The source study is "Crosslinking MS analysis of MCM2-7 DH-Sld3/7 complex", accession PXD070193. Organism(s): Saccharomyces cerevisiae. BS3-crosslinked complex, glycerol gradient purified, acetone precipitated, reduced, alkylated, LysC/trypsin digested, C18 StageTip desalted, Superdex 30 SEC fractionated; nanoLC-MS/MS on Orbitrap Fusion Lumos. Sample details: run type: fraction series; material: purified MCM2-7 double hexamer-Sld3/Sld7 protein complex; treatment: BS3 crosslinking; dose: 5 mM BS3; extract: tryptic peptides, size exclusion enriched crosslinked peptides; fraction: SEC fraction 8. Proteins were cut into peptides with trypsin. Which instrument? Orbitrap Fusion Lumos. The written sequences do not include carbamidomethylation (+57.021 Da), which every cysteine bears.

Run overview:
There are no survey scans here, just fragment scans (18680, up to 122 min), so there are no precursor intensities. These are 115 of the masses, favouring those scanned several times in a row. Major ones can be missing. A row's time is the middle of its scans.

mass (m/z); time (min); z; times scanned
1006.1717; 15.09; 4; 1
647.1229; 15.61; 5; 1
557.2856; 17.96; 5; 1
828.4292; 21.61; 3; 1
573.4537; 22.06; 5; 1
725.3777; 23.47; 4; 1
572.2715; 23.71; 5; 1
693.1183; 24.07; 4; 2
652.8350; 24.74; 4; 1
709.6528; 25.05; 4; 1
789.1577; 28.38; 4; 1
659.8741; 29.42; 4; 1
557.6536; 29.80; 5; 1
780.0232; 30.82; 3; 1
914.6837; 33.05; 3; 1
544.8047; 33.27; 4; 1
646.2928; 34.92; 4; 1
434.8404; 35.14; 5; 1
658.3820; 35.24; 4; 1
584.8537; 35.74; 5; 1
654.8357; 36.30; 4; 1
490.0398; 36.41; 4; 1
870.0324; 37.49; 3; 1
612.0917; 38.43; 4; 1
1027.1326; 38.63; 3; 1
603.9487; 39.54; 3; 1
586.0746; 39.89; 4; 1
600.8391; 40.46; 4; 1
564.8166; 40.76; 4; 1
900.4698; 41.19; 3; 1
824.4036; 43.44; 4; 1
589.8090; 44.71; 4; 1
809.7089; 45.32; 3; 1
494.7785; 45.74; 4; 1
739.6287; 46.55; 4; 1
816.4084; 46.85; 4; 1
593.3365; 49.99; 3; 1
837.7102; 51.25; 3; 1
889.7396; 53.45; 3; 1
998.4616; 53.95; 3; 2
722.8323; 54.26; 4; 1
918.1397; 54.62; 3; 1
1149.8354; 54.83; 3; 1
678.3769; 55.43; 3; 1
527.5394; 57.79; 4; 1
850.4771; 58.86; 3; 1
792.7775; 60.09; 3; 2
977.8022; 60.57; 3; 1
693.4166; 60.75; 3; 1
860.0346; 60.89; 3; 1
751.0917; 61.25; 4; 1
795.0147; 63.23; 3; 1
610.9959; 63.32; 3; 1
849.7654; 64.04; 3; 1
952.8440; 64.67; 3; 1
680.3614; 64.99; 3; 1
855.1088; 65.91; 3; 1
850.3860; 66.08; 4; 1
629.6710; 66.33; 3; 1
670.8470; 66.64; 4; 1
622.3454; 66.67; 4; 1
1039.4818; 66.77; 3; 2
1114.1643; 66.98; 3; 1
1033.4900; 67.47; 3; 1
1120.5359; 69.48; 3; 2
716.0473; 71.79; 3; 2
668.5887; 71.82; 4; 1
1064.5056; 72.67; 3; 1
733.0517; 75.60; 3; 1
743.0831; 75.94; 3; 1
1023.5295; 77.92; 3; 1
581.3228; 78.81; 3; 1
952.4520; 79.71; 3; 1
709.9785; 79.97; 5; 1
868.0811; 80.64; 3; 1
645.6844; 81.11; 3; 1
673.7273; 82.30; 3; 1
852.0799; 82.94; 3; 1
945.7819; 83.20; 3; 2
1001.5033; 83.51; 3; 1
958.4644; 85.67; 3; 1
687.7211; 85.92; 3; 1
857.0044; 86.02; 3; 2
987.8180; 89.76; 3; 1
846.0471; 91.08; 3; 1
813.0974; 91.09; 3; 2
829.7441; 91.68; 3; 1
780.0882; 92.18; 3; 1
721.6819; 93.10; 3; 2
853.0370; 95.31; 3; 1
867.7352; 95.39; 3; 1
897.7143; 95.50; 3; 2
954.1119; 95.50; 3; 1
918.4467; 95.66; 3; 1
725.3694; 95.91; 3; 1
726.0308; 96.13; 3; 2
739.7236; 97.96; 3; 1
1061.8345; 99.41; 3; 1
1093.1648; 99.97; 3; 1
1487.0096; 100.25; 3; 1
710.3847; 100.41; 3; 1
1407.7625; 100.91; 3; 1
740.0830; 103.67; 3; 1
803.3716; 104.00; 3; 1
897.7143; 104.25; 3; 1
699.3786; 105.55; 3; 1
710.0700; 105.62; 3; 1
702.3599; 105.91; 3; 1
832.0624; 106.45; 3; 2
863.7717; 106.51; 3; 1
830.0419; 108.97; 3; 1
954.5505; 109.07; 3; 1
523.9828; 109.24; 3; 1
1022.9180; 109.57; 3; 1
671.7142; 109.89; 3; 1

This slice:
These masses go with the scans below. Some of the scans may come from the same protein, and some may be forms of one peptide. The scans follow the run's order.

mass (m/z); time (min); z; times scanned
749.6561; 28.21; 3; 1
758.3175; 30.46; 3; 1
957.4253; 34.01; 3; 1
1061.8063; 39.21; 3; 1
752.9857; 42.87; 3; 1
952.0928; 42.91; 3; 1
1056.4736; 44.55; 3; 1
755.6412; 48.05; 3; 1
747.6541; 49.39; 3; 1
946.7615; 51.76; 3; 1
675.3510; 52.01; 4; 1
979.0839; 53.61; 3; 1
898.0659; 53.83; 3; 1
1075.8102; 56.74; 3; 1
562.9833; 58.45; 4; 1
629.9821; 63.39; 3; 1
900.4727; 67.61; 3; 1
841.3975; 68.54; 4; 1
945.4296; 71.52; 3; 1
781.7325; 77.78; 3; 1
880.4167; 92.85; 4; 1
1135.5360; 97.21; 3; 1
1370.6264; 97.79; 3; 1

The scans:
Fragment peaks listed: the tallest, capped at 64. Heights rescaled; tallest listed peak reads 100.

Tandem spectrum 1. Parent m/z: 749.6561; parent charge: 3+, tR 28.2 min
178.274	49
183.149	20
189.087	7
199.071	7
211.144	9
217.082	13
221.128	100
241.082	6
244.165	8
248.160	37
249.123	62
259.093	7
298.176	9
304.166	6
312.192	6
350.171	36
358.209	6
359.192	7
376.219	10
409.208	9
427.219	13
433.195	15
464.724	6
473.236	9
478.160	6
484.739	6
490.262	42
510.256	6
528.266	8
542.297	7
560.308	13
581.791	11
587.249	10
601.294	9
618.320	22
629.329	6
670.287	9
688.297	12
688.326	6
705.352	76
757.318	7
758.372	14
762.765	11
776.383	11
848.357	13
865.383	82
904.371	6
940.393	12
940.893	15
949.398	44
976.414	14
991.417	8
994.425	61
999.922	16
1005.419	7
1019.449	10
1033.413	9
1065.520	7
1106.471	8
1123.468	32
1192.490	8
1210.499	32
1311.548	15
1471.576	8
Sequence: TFTPLSECTSEECSQNQTK
Probability correct: 0.99
Protein: DNA replication licensing factor MCM7 (MCM7, P38132)
Ions assigned:
- internal PL-CO, 183.149
- internal TS, 189.087
- internal SE-H2O, 199.071
- internal PL, 211.144
- internal SE, 217.082
- a2+, 221.128
- internal EE-H2O, 241.082
- y2+, 248.160
- b2+, 249.123
- internal EE, 259.093
- internal PLS, 298.176
- internal TPL, 312.192
- b3+, 350.171
- y3-H2O+, 358.209
- y3-NH3+, 359.192
- y3+, 376.219
- internal PLSE, 427.219
- y7++, 433.195
- y4-NH3+, 473.236
- internal SECT, 478.160
- y4+, 490.262
- b5-H2O+, 542.297
- b5+, 560.308
- internal PLSEC, 587.249
- y5-NH3+, 601.294
- y5+, 618.320
- b6-H2O+, 629.329
- internal PLSECT, 688.297
- y6-NH3+, 688.326
- y6+, 705.352
- b7-H2O+, 758.372
- b7+, 776.383
- y7-NH3+, 848.357
- y7+, 865.383
- y16-H2O++, 940.393
- y16-NH3++, 940.893
- y16++, 949.398
- y8-H2O+, 976.414
- y17-NH3++, 991.417
- y8+, 994.425
- y17++, 999.922
- b9-H2O+, 1019.449
- y9+, 1123.468
- y10-H2O+, 1192.490
- y10+, 1210.499
- y11+, 1311.548
- y12+, 1471.576

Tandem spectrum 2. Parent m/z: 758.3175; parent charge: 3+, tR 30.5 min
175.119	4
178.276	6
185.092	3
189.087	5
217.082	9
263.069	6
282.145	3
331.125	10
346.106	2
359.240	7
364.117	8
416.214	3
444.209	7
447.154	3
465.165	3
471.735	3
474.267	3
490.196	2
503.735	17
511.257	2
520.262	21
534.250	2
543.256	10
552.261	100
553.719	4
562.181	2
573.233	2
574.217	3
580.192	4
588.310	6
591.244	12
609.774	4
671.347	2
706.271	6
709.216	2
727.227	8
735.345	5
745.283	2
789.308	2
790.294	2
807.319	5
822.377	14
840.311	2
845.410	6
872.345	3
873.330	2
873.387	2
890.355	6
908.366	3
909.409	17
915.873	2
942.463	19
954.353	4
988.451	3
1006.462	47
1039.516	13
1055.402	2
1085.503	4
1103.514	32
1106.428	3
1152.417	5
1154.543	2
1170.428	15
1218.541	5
Sequence: SENLM(diox)DTTMDPPSSM(ox)NDALR
Probability correct: 0.60
Runners-up: SENLMDTTM(diox)DPPSSM(ox)NDALR - 0.25
Same sequence; the site is what is uncertain.
Protein: DNA replication licensing factor MCM7 (MCM7, P38132)
Ions assigned, assuming the first:
- y1+, 175.119
- internal PS, 185.092
- a2+, 189.087
- b2+, 217.082
- internal PPS, 282.145
- b3+, 331.125
- y3+, 359.240
- a4+, 416.214
- b4+, 444.209
- y9-CH4SO++, 471.735
- y4+, 474.267
- y9++, 503.735
- y10-CH4SO++, 520.262
- y10-H2O++, 543.256
- y10++, 552.261
- y5+, 588.310
- y11++, 609.774
- y6-CH4SO+, 671.347
- y6+, 735.345
- y7+, 822.377
- y8-CH4SO+, 845.410
- y8+, 909.409
- y9-CH4SO+, 942.463
- y9-H2O+, 988.451
- y9+, 1006.462
- y10-CH4SO+, 1039.516
- b9+, 1055.402
- y10-H2O+, 1085.503
- y10+, 1103.514
- b10-H2O+, 1152.417
- y11-CH4SO+, 1154.543
- b10+, 1170.428
- y11+, 1218.541

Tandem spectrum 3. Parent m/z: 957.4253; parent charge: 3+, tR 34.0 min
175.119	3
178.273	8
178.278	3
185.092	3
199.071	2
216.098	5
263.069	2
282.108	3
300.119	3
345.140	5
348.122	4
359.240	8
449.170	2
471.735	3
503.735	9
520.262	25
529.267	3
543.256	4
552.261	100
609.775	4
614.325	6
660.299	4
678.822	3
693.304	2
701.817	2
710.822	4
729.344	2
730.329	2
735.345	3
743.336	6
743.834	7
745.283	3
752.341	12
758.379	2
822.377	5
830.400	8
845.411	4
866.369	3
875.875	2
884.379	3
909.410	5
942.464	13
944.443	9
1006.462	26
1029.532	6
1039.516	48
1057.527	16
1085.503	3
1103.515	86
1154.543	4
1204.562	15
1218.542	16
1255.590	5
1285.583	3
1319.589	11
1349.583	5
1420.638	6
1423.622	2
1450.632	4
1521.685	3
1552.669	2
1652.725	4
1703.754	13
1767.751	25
Sequence: TNEIRSENLM(ox)DTTMDPPSSM(ox)NDALR
Probability correct: 0.99
Protein: DNA replication licensing factor MCM7 (MCM7, P38132)
Ions assigned:
- y1+, 175.119
- internal PS, 185.092
- b2-NH3+, 199.071
- b2+, 216.098
- internal M(ox)D, 263.069
- b3+, 345.140
- internal TMD, 348.122
- y3+, 359.240
- internal DTTM, 449.170
- y9-CH4SO++, 471.735
- y9++, 503.735
- b9-H2O++, 520.262
- b9++, 529.267
- y10-H2O++, 543.256
- y10++, 552.261
- y11++, 609.775
- b5+, 614.325
- b11++, 660.299
- b12-H2O++, 701.817
- b12++, 710.822
- y6+, 735.345
- b13-H2O++, 752.341
- y7-CH4SO+, 758.379
- y7+, 822.377
- b7+, 830.400
- y8-CH4SO+, 845.411
- b15-NH3++, 875.875
- b15++, 884.379
- y8+, 909.410
- y9-CH4SO+, 942.464
- b8+, 944.443
- y9+, 1006.462
- a9+, 1029.532
- b9-H2O+, 1039.516
- b9+, 1057.527
- y10-H2O+, 1085.503
- y10+, 1103.515
- y11-CH4SO+, 1154.543
- b10+, 1204.562
- y11+, 1218.542
- b11-CH4SO+, 1255.590
- y12-CH4SO+, 1285.583
- b11+, 1319.589
- y12+, 1349.583
- b12+, 1420.638
- y13+, 1450.632
- b13+, 1521.685
- b14+, 1652.725
- b15-CH4SO+, 1703.754
- b15+, 1767.751

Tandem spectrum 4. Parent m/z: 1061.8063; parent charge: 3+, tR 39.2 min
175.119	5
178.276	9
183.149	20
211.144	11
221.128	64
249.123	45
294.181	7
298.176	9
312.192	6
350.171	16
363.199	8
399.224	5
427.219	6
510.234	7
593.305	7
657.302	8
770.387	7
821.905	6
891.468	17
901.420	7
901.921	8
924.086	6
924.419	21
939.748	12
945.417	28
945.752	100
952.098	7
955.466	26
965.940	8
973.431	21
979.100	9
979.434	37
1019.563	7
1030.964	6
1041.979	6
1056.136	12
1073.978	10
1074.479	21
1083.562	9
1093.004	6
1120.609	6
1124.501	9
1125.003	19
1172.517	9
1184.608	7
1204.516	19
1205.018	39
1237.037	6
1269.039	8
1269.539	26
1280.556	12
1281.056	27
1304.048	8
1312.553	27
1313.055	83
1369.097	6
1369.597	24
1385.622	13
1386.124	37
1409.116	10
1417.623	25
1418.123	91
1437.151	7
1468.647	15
Against scan 1, this peptide measures about 936.45 Da heavier. Shared peaks include scan 1's b2+ and b3+. Shifted by that mass, divided by the ion's charge: that scan's y2+ to 1184.608 (y10+ here), y7++ to 901.420 (y15++ here), y16++ to 1417.623 (y24++ here).
Sequence: TFTPLSECTSEECSQNQTKGQLFM(ox)STR
Probability correct: 0.99
Protein: DNA replication licensing factor MCM7 (MCM7, P38132)
Ions assigned:
- y1+, 175.119
- a2+, 221.128
- b2+, 249.123
- internal TPL-H2O, 294.181
- internal PLS, 298.176
- internal TPL, 312.192
- b3+, 350.171
- y3+, 363.199
- internal TPLS, 399.224
- internal PLSE, 427.219
- y4+, 510.234
- y5-CH4SO+, 593.305
- y5+, 657.302
- y6+, 770.387
- y8-CH4SO+, 891.468
- y15++, 901.420
- y15++ 13C, 901.921
- y24+++, 945.417
- y8+, 955.466
- y16++, 965.940
- y25+++, 979.100
- y9-CH4SO+, 1019.563
- y18-CH4SO++, 1041.979
- precursor-NH3+++, 1056.136
- y18++, 1073.978
- y18++ 13C, 1074.479
- y9+, 1083.562
- y10-CH4SO+, 1120.609
- b10+, 1124.501
- y20-CH4SO++, 1172.517
- y10+, 1184.608
- y20++, 1204.516
- y20++ 13C, 1205.018
- y21-CH4SO++, 1237.037
- y21++, 1269.039
- y22-CH4SO++, 1280.556
- y22-CH4SO++ 13C, 1281.056
- y22-NH3++, 1304.048
- y22++, 1312.553
- y23++, 1369.097
- y24-CH4SO++, 1385.622
- y24-CH4SO++ 13C, 1386.124
- y24-NH3++, 1409.116
- y24++, 1417.623

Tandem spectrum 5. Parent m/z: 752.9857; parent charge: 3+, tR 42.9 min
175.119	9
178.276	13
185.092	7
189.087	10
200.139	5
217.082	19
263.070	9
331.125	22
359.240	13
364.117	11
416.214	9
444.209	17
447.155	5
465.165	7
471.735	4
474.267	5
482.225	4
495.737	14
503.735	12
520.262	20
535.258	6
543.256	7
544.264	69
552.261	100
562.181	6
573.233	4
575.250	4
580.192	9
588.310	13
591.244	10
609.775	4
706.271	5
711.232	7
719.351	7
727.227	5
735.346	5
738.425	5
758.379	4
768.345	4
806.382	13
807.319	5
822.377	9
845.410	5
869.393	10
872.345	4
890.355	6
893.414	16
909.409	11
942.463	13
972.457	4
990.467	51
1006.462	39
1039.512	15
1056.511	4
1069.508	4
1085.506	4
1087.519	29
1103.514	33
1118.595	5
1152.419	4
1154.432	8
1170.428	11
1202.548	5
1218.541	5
Against scan 3, the neutral mass is about 613.32 Da lighter. Recurring here: scan 3's y1+ and y3+. Shifted by that mass: that scan's b7+ to 217.082 (b2+ here), b8+ to 331.125 (b3+ here), b9+ to 444.209 (b4+ here), b10+ to 591.244 (b5+ here), b11+ to 706.271 (b6+ here).
Sequence: SENLM(ox)DTTM(ox)DPPSSMNDALR
Probability correct: 0.85
Runners-up: SENLM(ox)DTTMDPPSSM(ox)NDALR - 0.10
Same sequence; the site is what is uncertain.
Protein: DNA replication licensing factor MCM7 (MCM7, P38132)
Ions assigned, assuming the first:
- y1+, 175.119
- internal PS, 185.092
- a2+, 189.087
- b2+, 217.082
- internal M(ox)D, 263.070
- b3+, 331.125
- y3+, 359.240
- internal M(ox)DT, 364.117
- a4+, 416.214
- b4+, 444.209
- internal M(ox)DTT, 465.165
- y4+, 474.267
- y9++, 495.737
- y10-H2O++, 535.258
- y10++, 544.264
- b5-H2O+, 573.233
- y5+, 588.310
- b5+, 591.244
- b6+, 706.271
- y6+, 719.351
- y7+, 806.382
- b7+, 807.319
- b8-H2O+, 890.355
- y8+, 893.414
- y9-H2O+, 972.457
- y9+, 990.467
- y10-H2O+, 1069.508
- y10+, 1087.519
- b10-H2O+, 1152.419
- b10+, 1170.428
- y11+, 1202.548

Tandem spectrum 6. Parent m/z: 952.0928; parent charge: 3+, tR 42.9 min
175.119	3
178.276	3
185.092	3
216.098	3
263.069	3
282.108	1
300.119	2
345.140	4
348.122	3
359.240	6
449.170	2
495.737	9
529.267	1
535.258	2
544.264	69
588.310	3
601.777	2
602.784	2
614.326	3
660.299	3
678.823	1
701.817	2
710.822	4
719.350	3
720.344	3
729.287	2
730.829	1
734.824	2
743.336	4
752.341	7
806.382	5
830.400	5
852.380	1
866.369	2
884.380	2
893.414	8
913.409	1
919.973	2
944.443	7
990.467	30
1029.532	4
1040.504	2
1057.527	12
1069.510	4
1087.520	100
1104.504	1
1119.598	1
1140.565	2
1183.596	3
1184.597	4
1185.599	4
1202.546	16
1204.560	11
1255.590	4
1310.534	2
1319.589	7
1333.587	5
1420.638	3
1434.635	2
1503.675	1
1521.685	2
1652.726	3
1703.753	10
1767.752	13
Against scan 3, the neutral mass is about 16.00 Da lighter. The peaks in common include scan 3's b12+, b12++, b13+, b14+, b15+, b15++, y1+ and y3+. Moved by the same mass, divided by the ion's charge: that scan's y6+ to 719.350, y7+ to 806.382, y8+ to 893.414, y9+ to 990.467, y9++ to 495.737.
Sequence: TNEIRSENLM(ox)DTTMDPPSSMNDALR
Probability correct: 0.99
Protein: DNA replication licensing factor MCM7 (MCM7, P38132)
Ions assigned:
- y1+, 175.119
- internal PS, 185.092
- b2+, 216.098
- internal M(ox)D, 263.069
- b3+, 345.140
- internal TMD, 348.122
- y3+, 359.240
- internal DTTM, 449.170
- y9++, 495.737
- b9++, 529.267
- y10-H2O++, 535.258
- y10++, 544.264
- y5+, 588.310
- y11++, 601.777
- b10++, 602.784
- b5+, 614.326
- b11++, 660.299
- b12-H2O++, 701.817
- b12++, 710.822
- y6+, 719.350
- b13-H2O++, 752.341
- y7+, 806.382
- b7+, 830.400
- b15++, 884.380
- y8+, 893.414
- b8+, 944.443
- y9+, 990.467
- a9+, 1029.532
- b9-NH3+, 1040.504
- b9+, 1057.527
- y10-H2O+, 1069.510
- y10+, 1087.520
- b10-CH4SO+, 1140.565
- y11+, 1202.546
- b10+, 1204.560
- b11-CH4SO+, 1255.590
- b11+, 1319.589
- y12+, 1333.587
- b12+, 1420.638
- y13+, 1434.635
- b13-H2O+, 1503.675
- b13+, 1521.685
- b14+, 1652.726
- b15-CH4SO+, 1703.753
- b15+, 1767.752

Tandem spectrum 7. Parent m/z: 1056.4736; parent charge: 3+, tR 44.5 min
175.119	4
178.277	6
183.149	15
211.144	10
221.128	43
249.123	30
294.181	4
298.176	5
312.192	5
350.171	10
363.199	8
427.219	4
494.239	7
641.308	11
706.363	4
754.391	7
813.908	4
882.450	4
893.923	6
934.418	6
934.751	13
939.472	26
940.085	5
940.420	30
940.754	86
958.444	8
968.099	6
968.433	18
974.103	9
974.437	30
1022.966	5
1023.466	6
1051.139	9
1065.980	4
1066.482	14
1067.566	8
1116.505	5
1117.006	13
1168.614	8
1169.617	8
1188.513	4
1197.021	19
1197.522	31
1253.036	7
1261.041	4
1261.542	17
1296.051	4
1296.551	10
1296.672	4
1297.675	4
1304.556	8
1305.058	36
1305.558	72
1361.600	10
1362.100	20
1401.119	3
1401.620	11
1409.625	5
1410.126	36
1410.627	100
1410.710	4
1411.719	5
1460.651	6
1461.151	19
Compared with scan 4, this peptide measures about 16.00 Da lighter. The peaks in common include scan 4's b2+, b3+, y1+ and y3+. Shifted by that mass: scan 4's y4+ to 494.239, y5+ to 641.308, y6+ to 754.391, y8+ to 939.472, y9+ to 1067.566.
Sequence: TFTPLSECTSEECSQNQTKGQLFMSTR
Probability correct: 0.99
Protein: DNA replication licensing factor MCM7 (MCM7, P38132)
Ions assigned:
- y1+, 175.119
- a2+, 221.128
- b2+, 249.123
- internal TPL-H2O, 294.181
- internal PLS, 298.176
- internal TPL, 312.192
- b3+, 350.171
- y3+, 363.199
- internal PLSE, 427.219
- y4+, 494.239
- y5+, 641.308
- y6+, 754.391
- y7+, 882.450
- y8+, 939.472
- y24+++, 940.085
- y18++, 1065.980
- y9+, 1067.566
- y19++, 1116.505
- y19++ 13C, 1117.006
- y10+, 1168.614
- y10+ 13C, 1169.617
- y21++, 1261.041
- y22-NH3++, 1296.051
- y22-NH3++ 13C, 1296.551
- y11+, 1296.672
- y11+ 13C, 1297.675
- y22++, 1304.556
- y24-NH3++, 1401.119
- y24++, 1409.625
- y12+, 1410.710
- y12+ 13C, 1411.719

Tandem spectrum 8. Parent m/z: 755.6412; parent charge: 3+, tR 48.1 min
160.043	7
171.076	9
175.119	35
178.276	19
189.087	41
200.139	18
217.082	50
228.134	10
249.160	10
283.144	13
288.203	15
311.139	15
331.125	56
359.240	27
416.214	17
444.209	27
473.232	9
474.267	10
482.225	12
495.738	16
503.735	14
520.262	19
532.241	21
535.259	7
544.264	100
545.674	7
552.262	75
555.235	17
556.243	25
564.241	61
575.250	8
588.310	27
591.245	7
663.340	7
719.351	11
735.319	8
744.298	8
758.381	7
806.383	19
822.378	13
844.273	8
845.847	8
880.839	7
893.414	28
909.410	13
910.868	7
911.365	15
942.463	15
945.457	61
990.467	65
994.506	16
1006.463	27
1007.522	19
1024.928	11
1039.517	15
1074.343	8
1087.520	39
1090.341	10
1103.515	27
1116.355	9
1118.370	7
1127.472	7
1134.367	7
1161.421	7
Relative to scan 5, the neutral mass is about 7.97 Da heavier. Shared peaks include that scan's y5+, y6+, y7+, y8+, y9+, y9++, y10+ and y10++.
Sequence: SENLMDTTM(ox)DPPSSMNDALR with an aluminium ion in place of three protons (+23.958 Da) (unlocalised)
Probability correct: 0.50
Runners-up: SENLM(ox)DTTMDPPSSMNDALR and an aluminium ion in place of three protons (+23.958 Da), position not fixed by the fragments - 0.40
Same sequence; the site is what is uncertain.
Protein: DNA replication licensing factor MCM7 (MCM7, P38132)
Ions assigned, assuming the first:
- y1+, 175.119
- a2+, 189.087
- internal NL-CO, 200.139
- b2+, 217.082
- internal NL, 228.134
- y2+, 288.203
- b3+, 331.125
- y3+, 359.240
- a4+, 416.214
- b4+, 444.209
- y4+, 474.267
- y9++, 495.738
- y10-H2O++, 535.259
- y10++, 544.264
- b5+, 575.250
- y5+, 588.310
- y6+, 719.351
- y7+, 806.383
- y8+, 893.414
- y9+, 990.467
- y18++, 1024.928
- y10+, 1087.520

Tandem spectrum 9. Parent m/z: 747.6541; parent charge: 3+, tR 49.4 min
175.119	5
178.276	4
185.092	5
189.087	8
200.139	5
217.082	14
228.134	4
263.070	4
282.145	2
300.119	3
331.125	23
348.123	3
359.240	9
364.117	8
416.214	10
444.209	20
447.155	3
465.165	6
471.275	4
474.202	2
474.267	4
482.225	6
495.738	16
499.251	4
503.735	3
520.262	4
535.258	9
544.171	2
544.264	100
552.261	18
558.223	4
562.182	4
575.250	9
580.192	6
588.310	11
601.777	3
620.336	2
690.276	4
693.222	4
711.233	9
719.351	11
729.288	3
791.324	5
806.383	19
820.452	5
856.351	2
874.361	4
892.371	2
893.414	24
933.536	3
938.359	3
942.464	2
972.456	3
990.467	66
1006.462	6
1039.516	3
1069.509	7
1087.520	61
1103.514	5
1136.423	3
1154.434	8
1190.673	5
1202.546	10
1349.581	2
Against scan 5, this peptide measures about 15.99 Da lighter. The peaks in common include that scan's y6+, y7+, y8+, y9+, y9++, y10+, y10++ and y11+. Shifted by that mass: that scan's b5+ to 575.250, b6+ to 690.276, b7+ to 791.324, b10+ to 1154.434.
Sequence: SENLMDTTM(ox)DPPSSMNDALR
Probability correct: 0.99
Protein: DNA replication licensing factor MCM7 (MCM7, P38132)
Ions assigned:
- y1+, 175.119
- internal PS, 185.092
- a2+, 189.087
- internal NL-CO, 200.139
- b2+, 217.082
- internal NL, 228.134
- internal M(ox)D, 263.070
- internal PPS, 282.145
- b3+, 331.125
- internal MDT, 348.123
- y3+, 359.240
- internal TM(ox)D, 364.117
- a4+, 416.214
- b4+, 444.209
- internal DTTM(ox), 465.165
- internal NLMD, 474.202
- y4+, 474.267
- y9++, 495.738
- y10-H2O++, 535.258
- y10++, 544.264
- b5-NH3+, 558.223
- b5+, 575.250
- y5+, 588.310
- y11++, 601.777
- b6+, 690.276
- y6+, 719.351
- b7+, 791.324
- y7+, 806.383
- b8-H2O+, 874.361
- b8+, 892.371
- y8+, 893.414
- y9-H2O+, 972.456
- y9+, 990.467
- y10-H2O+, 1069.509
- y10+, 1087.520
- b10-H2O+, 1136.423
- b10+, 1154.434
- y11+, 1202.546
- y12+, 1349.581

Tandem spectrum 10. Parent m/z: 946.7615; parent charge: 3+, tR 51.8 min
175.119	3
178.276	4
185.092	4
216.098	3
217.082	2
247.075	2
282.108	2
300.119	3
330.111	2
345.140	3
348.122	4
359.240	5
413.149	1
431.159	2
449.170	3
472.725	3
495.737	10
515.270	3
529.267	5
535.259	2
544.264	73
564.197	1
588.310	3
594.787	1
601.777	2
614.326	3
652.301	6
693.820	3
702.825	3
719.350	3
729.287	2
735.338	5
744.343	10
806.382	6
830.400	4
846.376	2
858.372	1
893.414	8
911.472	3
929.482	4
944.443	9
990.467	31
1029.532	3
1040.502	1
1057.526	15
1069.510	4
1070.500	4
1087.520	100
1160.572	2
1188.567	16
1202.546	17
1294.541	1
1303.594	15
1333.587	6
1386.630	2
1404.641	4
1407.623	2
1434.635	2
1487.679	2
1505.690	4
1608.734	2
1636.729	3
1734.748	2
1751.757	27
Against scan 6, this peptide measures about 15.99 Da lighter. The peaks in common include that scan's y9+, y9++, y10+, y10++, y11+, y11++, y12+ and y13+. Shifted by that mass, divided by the ion's charge: that scan's b10+ to 1188.567, b10++ to 594.787, b11+ to 1303.594, b11++ to 652.301, b12+ to 1404.641.
Sequence: TNEIRSENLMDTTMDPPSSMNDALR
Probability correct: 0.99
Protein: DNA replication licensing factor MCM7 (MCM7, P38132)
Ions assigned:
- y1+, 175.119
- internal PS, 185.092
- b2+, 216.098
- internal SE, 217.082
- internal MD, 247.075
- internal MDT-H2O, 330.111
- b3+, 345.140
- internal MDT, 348.122
- y3+, 359.240
- internal MDTT, 449.170
- b8++, 472.725
- y9++, 495.737
- b9++, 529.267
- y10-H2O++, 535.259
- y10++, 544.264
- y5+, 588.310
- b10++, 594.787
- y11++, 601.777
- b5+, 614.326
- b11++, 652.301
- b12-H2O++, 693.820
- b12++, 702.825
- y6+, 719.350
- b13-H2O++, 744.343
- y7+, 806.382
- b7+, 830.400
- y8+, 893.414
- b8+, 944.443
- y9+, 990.467
- a9+, 1029.532
- b9-NH3+, 1040.502
- b9+, 1057.526
- y10-H2O+, 1069.510
- y10-NH3+, 1070.500
- y10+, 1087.520
- a10+, 1160.572
- b10+, 1188.567
- y11+, 1202.546
- b11+, 1303.594
- y12+, 1333.587
- b12-H2O+, 1386.630
- b12+, 1404.641
- y13+, 1434.635
- b13-H2O+, 1487.679
- b13+, 1505.690
- a14+, 1608.734
- b14+, 1636.729
- b15+, 1751.757

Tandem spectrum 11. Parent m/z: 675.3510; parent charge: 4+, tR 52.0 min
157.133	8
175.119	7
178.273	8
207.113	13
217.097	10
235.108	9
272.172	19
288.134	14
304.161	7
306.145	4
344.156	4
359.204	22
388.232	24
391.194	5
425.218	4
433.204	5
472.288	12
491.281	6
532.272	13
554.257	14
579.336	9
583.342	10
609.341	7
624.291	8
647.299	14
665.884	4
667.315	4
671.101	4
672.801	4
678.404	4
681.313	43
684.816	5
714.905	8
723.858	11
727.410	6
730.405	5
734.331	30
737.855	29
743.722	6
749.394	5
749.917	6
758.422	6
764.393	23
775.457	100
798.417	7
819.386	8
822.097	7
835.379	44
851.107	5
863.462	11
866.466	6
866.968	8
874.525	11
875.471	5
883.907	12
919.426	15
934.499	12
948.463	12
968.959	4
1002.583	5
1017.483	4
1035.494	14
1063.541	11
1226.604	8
Sequence: FSAFQECKIQELSQQVPVGHIPR
Probability correct: 0.99
Protein: DNA replication licensing factor MCM7 (MCM7, P38132)
Ions assigned:
- y1+, 175.119
- a2+, 207.113
- b2-H2O+, 217.097
- b2+, 235.108
- y2+, 272.172
- b3-H2O+, 288.134
- b3+, 306.145
- internal SQQ, 344.156
- y7++, 388.232
- y5+, 579.336
- y11++, 609.341
- y12++, 665.884
- y6+, 678.404
- b11++, 684.816
- y13++, 730.405
- y19+++, 749.394
- y7+, 775.457
- y20+++, 798.417
- y21+++, 822.097
- y22+++, 851.107
- y8+, 874.525
- y9+, 1002.583

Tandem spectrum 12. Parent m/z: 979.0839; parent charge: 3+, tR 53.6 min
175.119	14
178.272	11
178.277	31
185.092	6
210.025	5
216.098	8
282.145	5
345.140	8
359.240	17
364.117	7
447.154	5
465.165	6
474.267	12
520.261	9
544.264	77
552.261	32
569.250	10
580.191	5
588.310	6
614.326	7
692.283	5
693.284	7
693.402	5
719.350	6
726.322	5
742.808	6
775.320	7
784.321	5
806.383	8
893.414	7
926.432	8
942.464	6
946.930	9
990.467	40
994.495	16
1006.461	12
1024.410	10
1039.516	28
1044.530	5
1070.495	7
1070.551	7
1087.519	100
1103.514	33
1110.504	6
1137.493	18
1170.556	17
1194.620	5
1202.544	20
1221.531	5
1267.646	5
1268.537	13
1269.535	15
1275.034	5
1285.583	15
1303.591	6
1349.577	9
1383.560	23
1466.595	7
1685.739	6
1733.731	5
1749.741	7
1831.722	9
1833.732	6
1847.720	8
Sequence: TNEIRS(ph)ENLMDTTM(ox)DPPSSMNDALR via the M+1 peak
Probability correct: 0.99
Protein: DNA replication licensing factor MCM7 (MCM7, P38132)
Ions assigned:
- y1+, 175.119
- internal PS, 185.092
- b2+, 216.098
- internal PPS, 282.145
- b3+, 345.140
- y3+, 359.240
- internal TM(ox)D, 364.117
- internal DTTM(ox), 465.165
- y4+, 474.267
- b9-H3PO4++, 520.261
- y10++, 544.264
- b9++, 569.250
- y5+, 588.310
- b5+, 614.326
- b11++, 692.283
- y6+, 719.350
- b12++, 742.808
- b13-H2O++, 784.321
- y7+, 806.383
- y8+, 893.414
- b8-H3PO4+, 926.432
- y9+, 990.467
- b8+, 1024.410
- b9-H3PO4+, 1039.516
- y10-NH3+, 1070.495
- y10+, 1087.519
- b9+, 1137.493
- b10-H3PO4+, 1170.556
- y11+, 1202.544
- b10+, 1268.537
- b10+ 13C, 1269.535
- b23-H3PO4++, 1275.034
- b11-H3PO4+, 1285.583
- y12+, 1349.577
- b11+, 1383.560
- b12-H2O+, 1466.595
- b15-H3PO4+, 1749.741
- b15+, 1847.720

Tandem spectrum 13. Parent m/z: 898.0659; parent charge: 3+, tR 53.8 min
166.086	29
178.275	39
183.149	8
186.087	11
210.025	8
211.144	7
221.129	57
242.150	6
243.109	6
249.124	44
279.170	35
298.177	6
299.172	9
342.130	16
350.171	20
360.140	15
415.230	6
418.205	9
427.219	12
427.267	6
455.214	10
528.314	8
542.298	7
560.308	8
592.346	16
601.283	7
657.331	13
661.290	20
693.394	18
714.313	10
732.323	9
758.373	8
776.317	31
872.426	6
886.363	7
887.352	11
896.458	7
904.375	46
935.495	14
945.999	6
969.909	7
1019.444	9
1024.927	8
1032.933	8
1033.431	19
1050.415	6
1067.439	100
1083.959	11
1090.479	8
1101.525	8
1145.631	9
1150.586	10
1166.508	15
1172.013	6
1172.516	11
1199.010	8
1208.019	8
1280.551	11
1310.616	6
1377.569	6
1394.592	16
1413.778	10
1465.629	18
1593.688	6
Relative to scan 1, this peptide measures about 445.23 Da heavier. Recurring here: scan 1's b2+, b3+ and b5+. Shifted by that mass, divided by the ion's charge: that scan's y2+ to 693.394 (y6+ here), y4+ to 935.495 (y8+ here), y6+ to 1150.586 (y10+ here), y7+ to 1310.616 (y11+ here), y16++ to 1172.013 (y20++ here).
Sequence: TFTPLSECTSEECSQNQTKGQLF
Probability correct: 0.90
Protein: DNA replication licensing factor MCM7 (MCM7, P38132)
Ions assigned:
- y1+, 166.086
- a2+, 221.129
- b2+, 249.124
- y2+, 279.170
- internal PLS, 298.177
- internal GQL, 299.172
- b3+, 350.171
- internal QTKG, 415.230
- internal PLSE, 427.219
- internal KGQL, 427.267
- b5-H2O+, 542.298
- b5+, 560.308
- y5+, 592.346
- y6+, 693.394
- b7-H2O+, 758.373
- y8+, 935.495
- b9-H2O+, 1019.444
- y10+, 1150.586
- y20++, 1172.013
- y20++ 13C, 1172.516
- b21-NH3++, 1199.010
- y11+, 1310.616

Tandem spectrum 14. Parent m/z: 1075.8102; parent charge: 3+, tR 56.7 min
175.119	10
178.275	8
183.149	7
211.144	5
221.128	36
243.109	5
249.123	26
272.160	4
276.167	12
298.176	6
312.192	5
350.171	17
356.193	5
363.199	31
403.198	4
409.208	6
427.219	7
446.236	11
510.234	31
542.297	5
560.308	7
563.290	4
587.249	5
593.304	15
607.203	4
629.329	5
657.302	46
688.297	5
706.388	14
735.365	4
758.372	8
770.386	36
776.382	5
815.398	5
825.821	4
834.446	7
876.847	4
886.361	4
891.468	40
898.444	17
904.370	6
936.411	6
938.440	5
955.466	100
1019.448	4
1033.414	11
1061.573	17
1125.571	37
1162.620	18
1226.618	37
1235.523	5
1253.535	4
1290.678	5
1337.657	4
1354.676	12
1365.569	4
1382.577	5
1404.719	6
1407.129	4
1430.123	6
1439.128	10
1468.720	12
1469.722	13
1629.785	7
Compared with scan 4, the neutral mass is about 42.01 Da heavier. The peaks in common include that scan's b2+, b3+, y1+, y3+, y4+, y5+, y6+ and y8+. Moved by the same mass: that scan's y9+ to 1125.571, y10+ to 1226.618.
Sequence: TFTPLSECTSEECSQNQTK(ac)GQLFM(ox)STR
Probability correct: 0.90
Protein: DNA replication licensing factor MCM7 (MCM7, P38132)
Ions assigned:
- y1+, 175.119
- internal PL-CO, 183.149
- internal PL, 211.144
- a2+, 221.128
- internal QN, 243.109
- b2+, 249.123
- internal TK(ac), 272.160
- y2+, 276.167
- internal PLS, 298.176
- internal TPL, 312.192
- b3+, 350.171
- internal K(ac)GQ, 356.193
- y3+, 363.199
- internal PLSE, 427.219
- y4-CH4SO+, 446.236
- y4+, 510.234
- b5-H2O+, 542.297
- b5+, 560.308
- y9++, 563.290
- internal PLSEC, 587.249
- y5-CH4SO+, 593.304
- b6-H2O+, 629.329
- y5+, 657.302
- internal PLSECT, 688.297
- y6-CH4SO+, 706.388
- b7-H2O+, 758.372
- y6+, 770.386
- b7+, 776.382
- y7-CH4SO+, 834.446
- y8-CH4SO+, 891.468
- y7+, 898.444
- b8+, 936.411
- y8-NH3+, 938.440
- y8+, 955.466
- b9-H2O+, 1019.448
- y9-CH4SO+, 1061.573
- y9+, 1125.571
- y10-CH4SO+, 1162.620
- y10+, 1226.618
- b11-H2O+, 1235.523
- b11+, 1253.535
- y11-CH4SO+, 1290.678
- y11-NH3+, 1337.657
- y11+, 1354.676
- b12+, 1382.577
- y12-CH4SO+, 1404.719
- y24-NH3++, 1430.123
- y12+, 1468.720
- y12+ 13C, 1469.722

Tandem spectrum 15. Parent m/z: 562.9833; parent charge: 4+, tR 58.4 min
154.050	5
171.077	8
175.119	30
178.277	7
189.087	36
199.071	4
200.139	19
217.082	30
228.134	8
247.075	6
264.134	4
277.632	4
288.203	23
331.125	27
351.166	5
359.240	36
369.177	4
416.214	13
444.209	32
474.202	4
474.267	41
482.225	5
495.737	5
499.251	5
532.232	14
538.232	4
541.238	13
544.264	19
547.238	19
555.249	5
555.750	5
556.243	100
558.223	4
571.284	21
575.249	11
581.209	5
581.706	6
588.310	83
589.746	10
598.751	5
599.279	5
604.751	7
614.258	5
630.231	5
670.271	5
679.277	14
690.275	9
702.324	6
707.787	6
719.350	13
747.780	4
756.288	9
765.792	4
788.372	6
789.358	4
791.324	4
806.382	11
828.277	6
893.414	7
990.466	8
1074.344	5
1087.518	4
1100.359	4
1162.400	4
Compared with scan 9, this peptide measures about 7.96 Da heavier. The peaks in common include that scan's y5+, y6+, y7+, y8+, y9+, y9++, y10+ and y10++. Moved by the same mass: that scan's b10+ to 1162.400.
Sequence: SENLMDTTMDPPSSMNDALR plus an aluminium ion in place of three protons (+23.958 Da), site not determined
Probability correct: 0.90
Protein: DNA replication licensing factor MCM7 (MCM7, P38132)
Ions assigned:
- y1+, 175.119
- a2+, 189.087
- b2-H2O+, 199.071
- internal NL-CO, 200.139
- b2+, 217.082
- internal NL, 228.134
- internal MD, 247.075
- y2+, 288.203
- b3+, 331.125
- y3+, 359.240
- internal PPSS, 369.177
- a4+, 416.214
- b4+, 444.209
- internal NLMD, 474.202
- y4+, 474.267
- y9++, 495.737
- y10++, 544.264
- b5-NH3+, 558.223
- y5-NH3+, 571.284
- b5+, 575.249
- y5+, 588.310
- y11-H2O++, 604.751
- internal PPSSMN, 614.258
- y12-H2O++, 670.271
- y12++, 679.277
- b6+, 690.275
- y6-NH3+, 702.324
- y6+, 719.350
- y7-H2O+, 788.372
- y7-NH3+, 789.358
- b7+, 791.324
- y7+, 806.382
- y8+, 893.414
- y9+, 990.466
- y10+, 1087.518
- b10+, 1162.400

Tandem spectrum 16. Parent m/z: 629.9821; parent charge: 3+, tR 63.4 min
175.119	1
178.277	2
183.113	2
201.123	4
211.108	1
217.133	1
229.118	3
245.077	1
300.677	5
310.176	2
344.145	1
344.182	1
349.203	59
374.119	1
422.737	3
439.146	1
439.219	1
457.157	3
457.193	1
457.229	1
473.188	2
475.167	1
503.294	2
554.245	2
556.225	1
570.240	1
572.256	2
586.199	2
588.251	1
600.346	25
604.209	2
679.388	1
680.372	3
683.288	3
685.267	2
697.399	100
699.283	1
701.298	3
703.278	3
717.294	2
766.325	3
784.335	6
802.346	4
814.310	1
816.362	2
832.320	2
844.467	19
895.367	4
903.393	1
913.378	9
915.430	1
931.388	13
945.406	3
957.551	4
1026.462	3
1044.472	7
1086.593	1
Sequence: EVVEDETELFPPNLTR
Probability correct: 0.99
Protein: DNA replication licensing factor MCM7 (MCM7, P38132)
Ions assigned:
- y1+, 175.119
- a2+, 201.123
- b2-H2O+, 211.108
- b2+, 229.118
- internal ED, 245.077
- y5++, 300.677
- b3-H2O+, 310.176
- internal VED, 344.145
- internal TEL, 344.182
- y6++, 349.203
- internal EDE, 374.119
- y7++, 422.737
- b4-H2O+, 439.219
- b4+, 457.229
- internal VEDE, 473.188
- internal EDET, 475.167
- y4+, 503.294
- b5-H2O+, 554.245
- b5+, 572.256
- y5+, 600.346
- y6-H2O+, 679.388
- y6-NH3+, 680.372
- b6-H2O+, 683.288
- y6+, 697.399
- b6+, 701.298
- b7-H2O+, 784.335
- b7+, 802.346
- y7+, 844.467
- a8+, 903.393
- b8-H2O+, 913.378
- b8+, 931.388
- y8+, 957.551
- b9-H2O+, 1026.462
- b9+, 1044.472
- y9+, 1086.593

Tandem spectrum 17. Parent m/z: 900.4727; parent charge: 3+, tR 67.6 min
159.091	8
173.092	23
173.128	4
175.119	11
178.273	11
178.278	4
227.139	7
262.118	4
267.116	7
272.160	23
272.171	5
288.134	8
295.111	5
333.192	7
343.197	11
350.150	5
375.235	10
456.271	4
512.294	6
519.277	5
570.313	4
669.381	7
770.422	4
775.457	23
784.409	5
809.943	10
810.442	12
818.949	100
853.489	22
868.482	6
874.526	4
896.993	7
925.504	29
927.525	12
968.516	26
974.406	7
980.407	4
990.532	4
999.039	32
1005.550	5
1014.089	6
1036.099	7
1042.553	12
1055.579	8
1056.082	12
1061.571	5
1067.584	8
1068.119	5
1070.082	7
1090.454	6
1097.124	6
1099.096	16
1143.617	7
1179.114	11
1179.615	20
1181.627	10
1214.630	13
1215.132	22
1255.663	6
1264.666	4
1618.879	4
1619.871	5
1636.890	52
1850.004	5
Sequence: FSAFQECKIQELSQQVPVGHIPR via the M+1 peak
Probability correct: 0.55
Protein: DNA replication licensing factor MCM7 (MCM7, P38132), if the peptide is right
Ions assigned:
- y1+, 175.119
- y2+, 272.171
- b3-H2O+, 288.134
- y7+, 775.457
- y8+, 874.526

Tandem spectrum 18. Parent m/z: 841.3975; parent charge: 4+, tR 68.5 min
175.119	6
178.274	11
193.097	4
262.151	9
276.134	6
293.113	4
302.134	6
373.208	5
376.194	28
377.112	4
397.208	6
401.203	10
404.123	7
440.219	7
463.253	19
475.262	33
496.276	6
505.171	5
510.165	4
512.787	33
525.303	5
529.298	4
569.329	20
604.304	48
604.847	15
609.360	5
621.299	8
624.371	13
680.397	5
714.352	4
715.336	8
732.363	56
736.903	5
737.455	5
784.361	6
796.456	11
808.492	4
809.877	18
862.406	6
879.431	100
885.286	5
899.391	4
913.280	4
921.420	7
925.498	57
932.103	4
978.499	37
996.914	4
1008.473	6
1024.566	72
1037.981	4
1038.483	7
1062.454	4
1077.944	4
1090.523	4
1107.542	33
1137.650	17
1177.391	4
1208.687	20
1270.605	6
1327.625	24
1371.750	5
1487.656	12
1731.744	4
Sequence: VSDVKPAVEVIAYTCDQCGYEVFQEVNSR
Probability correct: 0.99
Protein: DNA replication licensing factor MCM7 (MCM7, P38132)
Ions assigned:
- y1+, 175.119
- y2+, 262.151
- internal FQ, 276.134
- internal YE, 293.113
- b3+, 302.134
- a4+, 373.208
- y3+, 376.194
- internal TCD, 377.112
- internal PAVE, 397.208
- b4+, 401.203
- internal CDQ, 404.123
- y7++, 440.219
- b9++, 463.253
- y4+, 475.262
- internal PAVEV, 496.276
- internal TCDQ, 505.171
- internal CGYE, 510.165
- b10++, 512.787
- b5+, 529.298
- b11++, 569.329
- y5+, 604.304
- b12++, 604.847
- internal PAVEVI, 609.360
- y6-H2O+, 714.352
- y6-NH3+, 715.336
- y6+, 732.363
- b14++, 736.903
- b8+, 796.456
- y7-NH3+, 862.406
- y7+, 879.431
- b9+, 925.498
- y8+, 978.499
- b10+, 1024.566
- b19-H2O++, 1037.981
- b19-NH3++, 1038.483
- y17++, 1077.944
- y9-NH3+, 1090.523
- y9+, 1107.542
- b11+, 1137.650
- b12+, 1208.687
- y10+, 1270.605
- y11+, 1327.625
- b13+, 1371.750
- y12+, 1487.656

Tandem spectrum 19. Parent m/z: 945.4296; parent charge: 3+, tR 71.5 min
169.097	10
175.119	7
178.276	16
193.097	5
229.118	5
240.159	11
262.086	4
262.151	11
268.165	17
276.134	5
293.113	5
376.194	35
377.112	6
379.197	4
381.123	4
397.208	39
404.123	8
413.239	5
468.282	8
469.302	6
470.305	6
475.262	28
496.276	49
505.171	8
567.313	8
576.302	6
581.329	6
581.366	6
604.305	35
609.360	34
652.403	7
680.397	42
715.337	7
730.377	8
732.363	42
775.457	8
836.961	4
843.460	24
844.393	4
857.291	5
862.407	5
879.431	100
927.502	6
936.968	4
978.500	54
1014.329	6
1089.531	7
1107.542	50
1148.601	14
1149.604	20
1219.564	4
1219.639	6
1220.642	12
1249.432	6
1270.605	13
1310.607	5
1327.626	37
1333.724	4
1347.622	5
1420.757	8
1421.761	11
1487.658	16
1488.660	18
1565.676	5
Relative to scan 18, the neutral mass is about 528.29 Da lighter. The peaks in common include scan 18's y5+, y6+, y7+, y8+, y9+, y10+, y11+ and y12+. Moved by the same mass: that scan's b8+ to 268.165 (b3+ here), b9+ to 397.208 (b4+ here), b10+ to 496.276 (b5+ here), b11+ to 609.360 (b6+ here), b12+ to 680.397 (b7+ here).
Sequence: PAVEVIAYTCDQCGYEVFQEVNSR
Probability correct: 0.99
Protein: DNA replication licensing factor MCM7 (MCM7, P38132)
Ions assigned:
- b2+, 169.097
- y1+, 175.119
- internal VE, 229.118
- internal TC, 262.086
- y2+, 262.151
- b3+, 268.165
- internal FQ, 276.134
- internal YE, 293.113
- y3+, 376.194
- internal TCD, 377.112
- b4-H2O+, 379.197
- internal CGY, 381.123
- b4+, 397.208
- internal CDQ, 404.123
- internal EVIA, 413.239
- a5+, 468.282
- y4+, 475.262
- b5+, 496.276
- internal TCDQ, 505.171
- a6+, 581.366
- y5+, 604.305
- b6+, 609.360
- a7+, 652.403
- b7+, 680.397
- y6-NH3+, 715.337
- y6+, 732.363
- b8+, 843.460
- y7-NH3+, 862.407
- y7+, 879.431
- y8+, 978.500
- y9-H2O+, 1089.531
- y9+, 1107.542
- b11+, 1219.564
- y10+, 1270.605
- y11-NH3+, 1310.607
- y11+, 1327.626
- b12+, 1347.622
- y12+, 1487.658
- y12+ 13C, 1488.660

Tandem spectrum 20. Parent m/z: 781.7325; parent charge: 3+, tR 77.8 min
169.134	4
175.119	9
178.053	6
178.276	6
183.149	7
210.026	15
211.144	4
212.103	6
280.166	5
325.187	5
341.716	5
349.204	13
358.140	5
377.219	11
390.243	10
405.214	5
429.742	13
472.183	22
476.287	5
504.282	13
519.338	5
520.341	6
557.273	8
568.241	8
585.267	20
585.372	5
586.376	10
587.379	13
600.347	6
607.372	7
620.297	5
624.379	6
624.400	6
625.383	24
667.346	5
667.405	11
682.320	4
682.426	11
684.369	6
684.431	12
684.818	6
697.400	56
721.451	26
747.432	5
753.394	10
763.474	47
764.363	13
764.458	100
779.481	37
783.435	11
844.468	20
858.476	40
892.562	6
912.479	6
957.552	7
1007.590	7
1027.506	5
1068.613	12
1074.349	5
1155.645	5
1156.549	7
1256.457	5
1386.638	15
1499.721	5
Relative to scan 16, this peptide measures about 455.25 Da heavier. Recurring here: scan 16's y1+, y5+, y6+, y6++, y7+ and y8+. Shifted by that mass: that scan's b2+ to 684.369 (b6+ here), b4+ to 912.479 (b8+ here), b5+ to 1027.506 (b9+ here), b6+ to 1156.549 (b10+ here), b8+ to 1386.638 (b12+ here).
Sequence: DALREVVEDETELFPPNLTR
Probability correct: 0.99
Protein: DNA replication licensing factor MCM7 (MCM7, P38132)
Ions assigned:
- y1+, 175.119
- internal PNL, 325.187
- y6++, 349.204
- y5+, 600.347
- b11-H2O++, 620.297
- b6-NH3+, 667.346
- b6+, 684.369
- b12-H2O++, 684.818
- y6+, 697.400
- b7+, 783.435
- y7+, 844.468
- b8+, 912.479
- y8+, 957.552
- b9+, 1027.506
- b10+, 1156.549
- b12+, 1386.638
- b13+, 1499.721

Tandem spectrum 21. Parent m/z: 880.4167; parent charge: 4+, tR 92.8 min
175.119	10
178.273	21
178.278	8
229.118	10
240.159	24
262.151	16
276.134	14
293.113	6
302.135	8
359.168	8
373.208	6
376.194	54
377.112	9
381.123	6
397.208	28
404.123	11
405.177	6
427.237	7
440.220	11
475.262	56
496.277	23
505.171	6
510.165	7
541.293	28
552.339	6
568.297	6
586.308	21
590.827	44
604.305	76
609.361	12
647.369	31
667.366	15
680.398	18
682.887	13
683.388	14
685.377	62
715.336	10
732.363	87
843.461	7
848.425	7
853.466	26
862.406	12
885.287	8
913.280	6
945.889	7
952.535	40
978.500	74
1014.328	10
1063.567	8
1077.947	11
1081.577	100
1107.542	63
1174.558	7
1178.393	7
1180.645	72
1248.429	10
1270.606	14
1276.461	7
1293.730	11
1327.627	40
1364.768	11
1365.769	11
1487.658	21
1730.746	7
Against scan 18, the neutral mass is about 156.08 Da heavier. Recurring here: that scan's y6+, y7++, y8+, y9+, y10+, y11+, y12+ and y17++.
Sequence: RVSDVKPAVEVIAYTCDQCGYEVFQEVNSR
Probability correct: 0.90
Protein: DNA replication licensing factor MCM7 (MCM7, P38132)
Ions assigned:
- y1+, 175.119
- internal VE, 229.118
- y2+, 262.151
- internal FQ, 276.134
- internal YE, 293.113
- internal VSD, 302.135
- y3-NH3+, 359.168
- y3+, 376.194
- internal TCD, 377.112
- internal CGY, 381.123
- internal PAVE, 397.208
- internal CDQ, 404.123
- internal FQE, 405.177
- y7++, 440.220
- y4+, 475.262
- internal PAVEV, 496.277
- internal TCDQ, 505.171
- internal CGYE, 510.165
- y5+, 604.305
- internal PAVEVI, 609.361
- y6-NH3+, 715.336
- y6+, 732.363
- y7-NH3+, 862.406
- y15++, 945.889
- y8+, 978.500
- y17++, 1077.947
- y9+, 1107.542
- y10+, 1270.606
- y11+, 1327.627
- y12+, 1487.658
- y14+, 1730.746

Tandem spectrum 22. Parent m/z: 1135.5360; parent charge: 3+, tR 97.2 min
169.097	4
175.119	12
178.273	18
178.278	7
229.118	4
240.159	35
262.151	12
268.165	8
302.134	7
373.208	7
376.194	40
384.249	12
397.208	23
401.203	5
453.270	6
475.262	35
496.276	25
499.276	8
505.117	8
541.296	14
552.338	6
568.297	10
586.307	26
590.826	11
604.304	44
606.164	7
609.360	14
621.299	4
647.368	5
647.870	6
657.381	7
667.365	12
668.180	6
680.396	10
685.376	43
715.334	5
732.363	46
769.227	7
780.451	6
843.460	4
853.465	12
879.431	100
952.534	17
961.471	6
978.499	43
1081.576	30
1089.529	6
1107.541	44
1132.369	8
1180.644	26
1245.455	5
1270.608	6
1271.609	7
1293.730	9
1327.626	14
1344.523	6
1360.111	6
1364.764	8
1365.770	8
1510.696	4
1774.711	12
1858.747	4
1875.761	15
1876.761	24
Against scan 18, this peptide measures about 42.03 Da heavier. Shared peaks include that scan's y4+, y5+, y6+, y7+, y8+, y9+, y10+ and y11+.
Sequence: VSDVK(ac)PAVEVIAYTCDQCGYEVFQEVNSR
Probability correct: 0.90
Protein: DNA replication licensing factor MCM7 (MCM7, P38132)
Ions assigned:
- b2-H2O+, 169.097
- y1+, 175.119
- internal VE, 229.118
- y2+, 262.151
- internal K(ac)P, 268.165
- b3+, 302.134
- a4+, 373.208
- y3+, 376.194
- internal PAVE, 397.208
- b4+, 401.203
- y4+, 475.262
- internal PAVEV, 496.276
- y5+, 604.304
- internal PAVEVI, 609.360
- y6-NH3+, 715.334
- y6+, 732.363
- y7+, 879.431
- y8-NH3+, 961.471
- y8+, 978.499
- y9-H2O+, 1089.529
- y9+, 1107.541
- y10+, 1270.608
- y10+ 13C, 1271.609
- y11+, 1327.626
- y23-H2O++, 1360.111

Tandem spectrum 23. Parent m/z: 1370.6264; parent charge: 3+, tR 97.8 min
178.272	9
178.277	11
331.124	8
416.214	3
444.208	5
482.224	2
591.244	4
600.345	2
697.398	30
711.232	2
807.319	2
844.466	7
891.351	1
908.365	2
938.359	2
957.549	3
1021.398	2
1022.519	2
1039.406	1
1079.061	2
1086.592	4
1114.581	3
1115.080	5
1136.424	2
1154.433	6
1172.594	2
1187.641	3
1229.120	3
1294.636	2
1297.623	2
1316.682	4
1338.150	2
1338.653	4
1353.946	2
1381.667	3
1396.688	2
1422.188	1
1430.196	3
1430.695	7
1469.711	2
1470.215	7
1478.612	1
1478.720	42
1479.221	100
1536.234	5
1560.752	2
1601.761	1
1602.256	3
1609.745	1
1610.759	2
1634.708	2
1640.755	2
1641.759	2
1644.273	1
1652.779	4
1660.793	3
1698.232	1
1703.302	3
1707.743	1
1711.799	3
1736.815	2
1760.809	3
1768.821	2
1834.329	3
Compared with scan 5, the neutral mass is about 1852.92 Da heavier. Shared peaks include scan 5's b3+, b4+, b5+ and b7+.
Sequence: SENLM(ox)DTTMDPPSSMNDALREVVEDETELFPPNLTR
Probability correct: 0.99
Protein: DNA replication licensing factor MCM7 (MCM7, P38132)
Ions assigned:
- b3+, 331.124
- a4+, 416.214
- b4+, 444.208
- b5+, 591.244
- y5+, 600.345
- y6+, 697.398
- b7+, 807.319
- y7+, 844.466
- b8+, 908.365
- y8+, 957.549
- b9-H2O+, 1021.398
- y17++, 1022.519
- b9+, 1039.406
- y18++, 1079.061
- y9+, 1086.592
- y19++, 1114.581
- y19++ 13C, 1115.080
- b10-H2O+, 1136.424
- b10+, 1154.433
- y10+, 1187.641
- y21++, 1229.120
- y22++, 1294.636
- y11+, 1316.682
- y23++, 1338.150
- y23++ 13C, 1338.653
- y24++, 1381.667
- y25++, 1430.196
- y25++ 13C, 1430.695
- y26-H2O++, 1469.711
- y26-NH3++, 1470.215
- y26++, 1478.720
- y26++ 13C, 1479.221
- y27++, 1536.234
- y13+, 1560.752
- y28++, 1601.761
- y28++ 13C, 1602.256
- b30-H2O++, 1698.232

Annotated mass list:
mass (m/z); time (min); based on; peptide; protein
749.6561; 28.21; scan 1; TFTPLSECTSEECSQNQTK; MCM7
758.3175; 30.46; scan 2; SENLM(diox)DTTMDPPSSM(ox)NDALR (site uncertain); MCM7
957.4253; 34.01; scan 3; TNEIRSENLM(ox)DTTMDPPSSM(ox)NDALR; MCM7
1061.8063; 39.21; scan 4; TFTPLSECTSEECSQNQTKGQLFM(ox)STR; MCM7
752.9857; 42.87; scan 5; SENLM(ox)DTTM(ox)DPPSSMNDALR (site uncertain); MCM7
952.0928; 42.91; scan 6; TNEIRSENLM(ox)DTTMDPPSSMNDALR; MCM7
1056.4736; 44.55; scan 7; TFTPLSECTSEECSQNQTKGQLFMSTR; MCM7
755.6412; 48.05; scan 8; SENLMDTTM(ox)DPPSSMNDALR plus an aluminium ion in place of three protons (+23.958 Da), site not determined (site uncertain); MCM7
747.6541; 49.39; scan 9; SENLMDTTM(ox)DPPSSMNDALR; MCM7
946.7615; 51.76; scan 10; TNEIRSENLMDTTMDPPSSMNDALR; MCM7
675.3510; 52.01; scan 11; FSAFQECKIQELSQQVPVGHIPR; MCM7
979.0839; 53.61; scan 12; TNEIRS(ph)ENLMDTTM(ox)DPPSSMNDALR via the M+1 peak; MCM7
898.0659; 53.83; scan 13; TFTPLSECTSEECSQNQTKGQLF; MCM7
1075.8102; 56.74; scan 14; TFTPLSECTSEECSQNQTK(ac)GQLFM(ox)STR; MCM7
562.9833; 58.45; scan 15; SENLMDTTMDPPSSMNDALR with an aluminium ion in place of three protons (+23.958 Da); the site is not settled; MCM7
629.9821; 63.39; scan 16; EVVEDETELFPPNLTR; MCM7
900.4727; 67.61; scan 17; FSAFQECKIQELSQQVPVGHIPR via the M+1 peak (uncertain); MCM7, if the peptide is right
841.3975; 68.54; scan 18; VSDVKPAVEVIAYTCDQCGYEVFQEVNSR; MCM7
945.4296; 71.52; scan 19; PAVEVIAYTCDQCGYEVFQEVNSR; MCM7
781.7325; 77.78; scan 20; DALREVVEDETELFPPNLTR; MCM7
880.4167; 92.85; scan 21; RVSDVKPAVEVIAYTCDQCGYEVFQEVNSR; MCM7
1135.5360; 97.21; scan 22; VSDVK(ac)PAVEVIAYTCDQCGYEVFQEVNSR; MCM7
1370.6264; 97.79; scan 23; SENLM(ox)DTTMDPPSSMNDALREVVEDETELFPPNLTR; MCM7

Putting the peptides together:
- Scans 1, 2, 3, 4, 5, 6, 7, 8, 9, 10, 11, 12, 13, 14, 15, 16, 18, 19, 20, 21, 22 and 23: 12 peptides of DNA replication licensing factor MCM7 (MCM7, P38132). These scans cover residues 158-198, 247-303 and 307-329 of its 845 residues. Scan 17 may belong here too.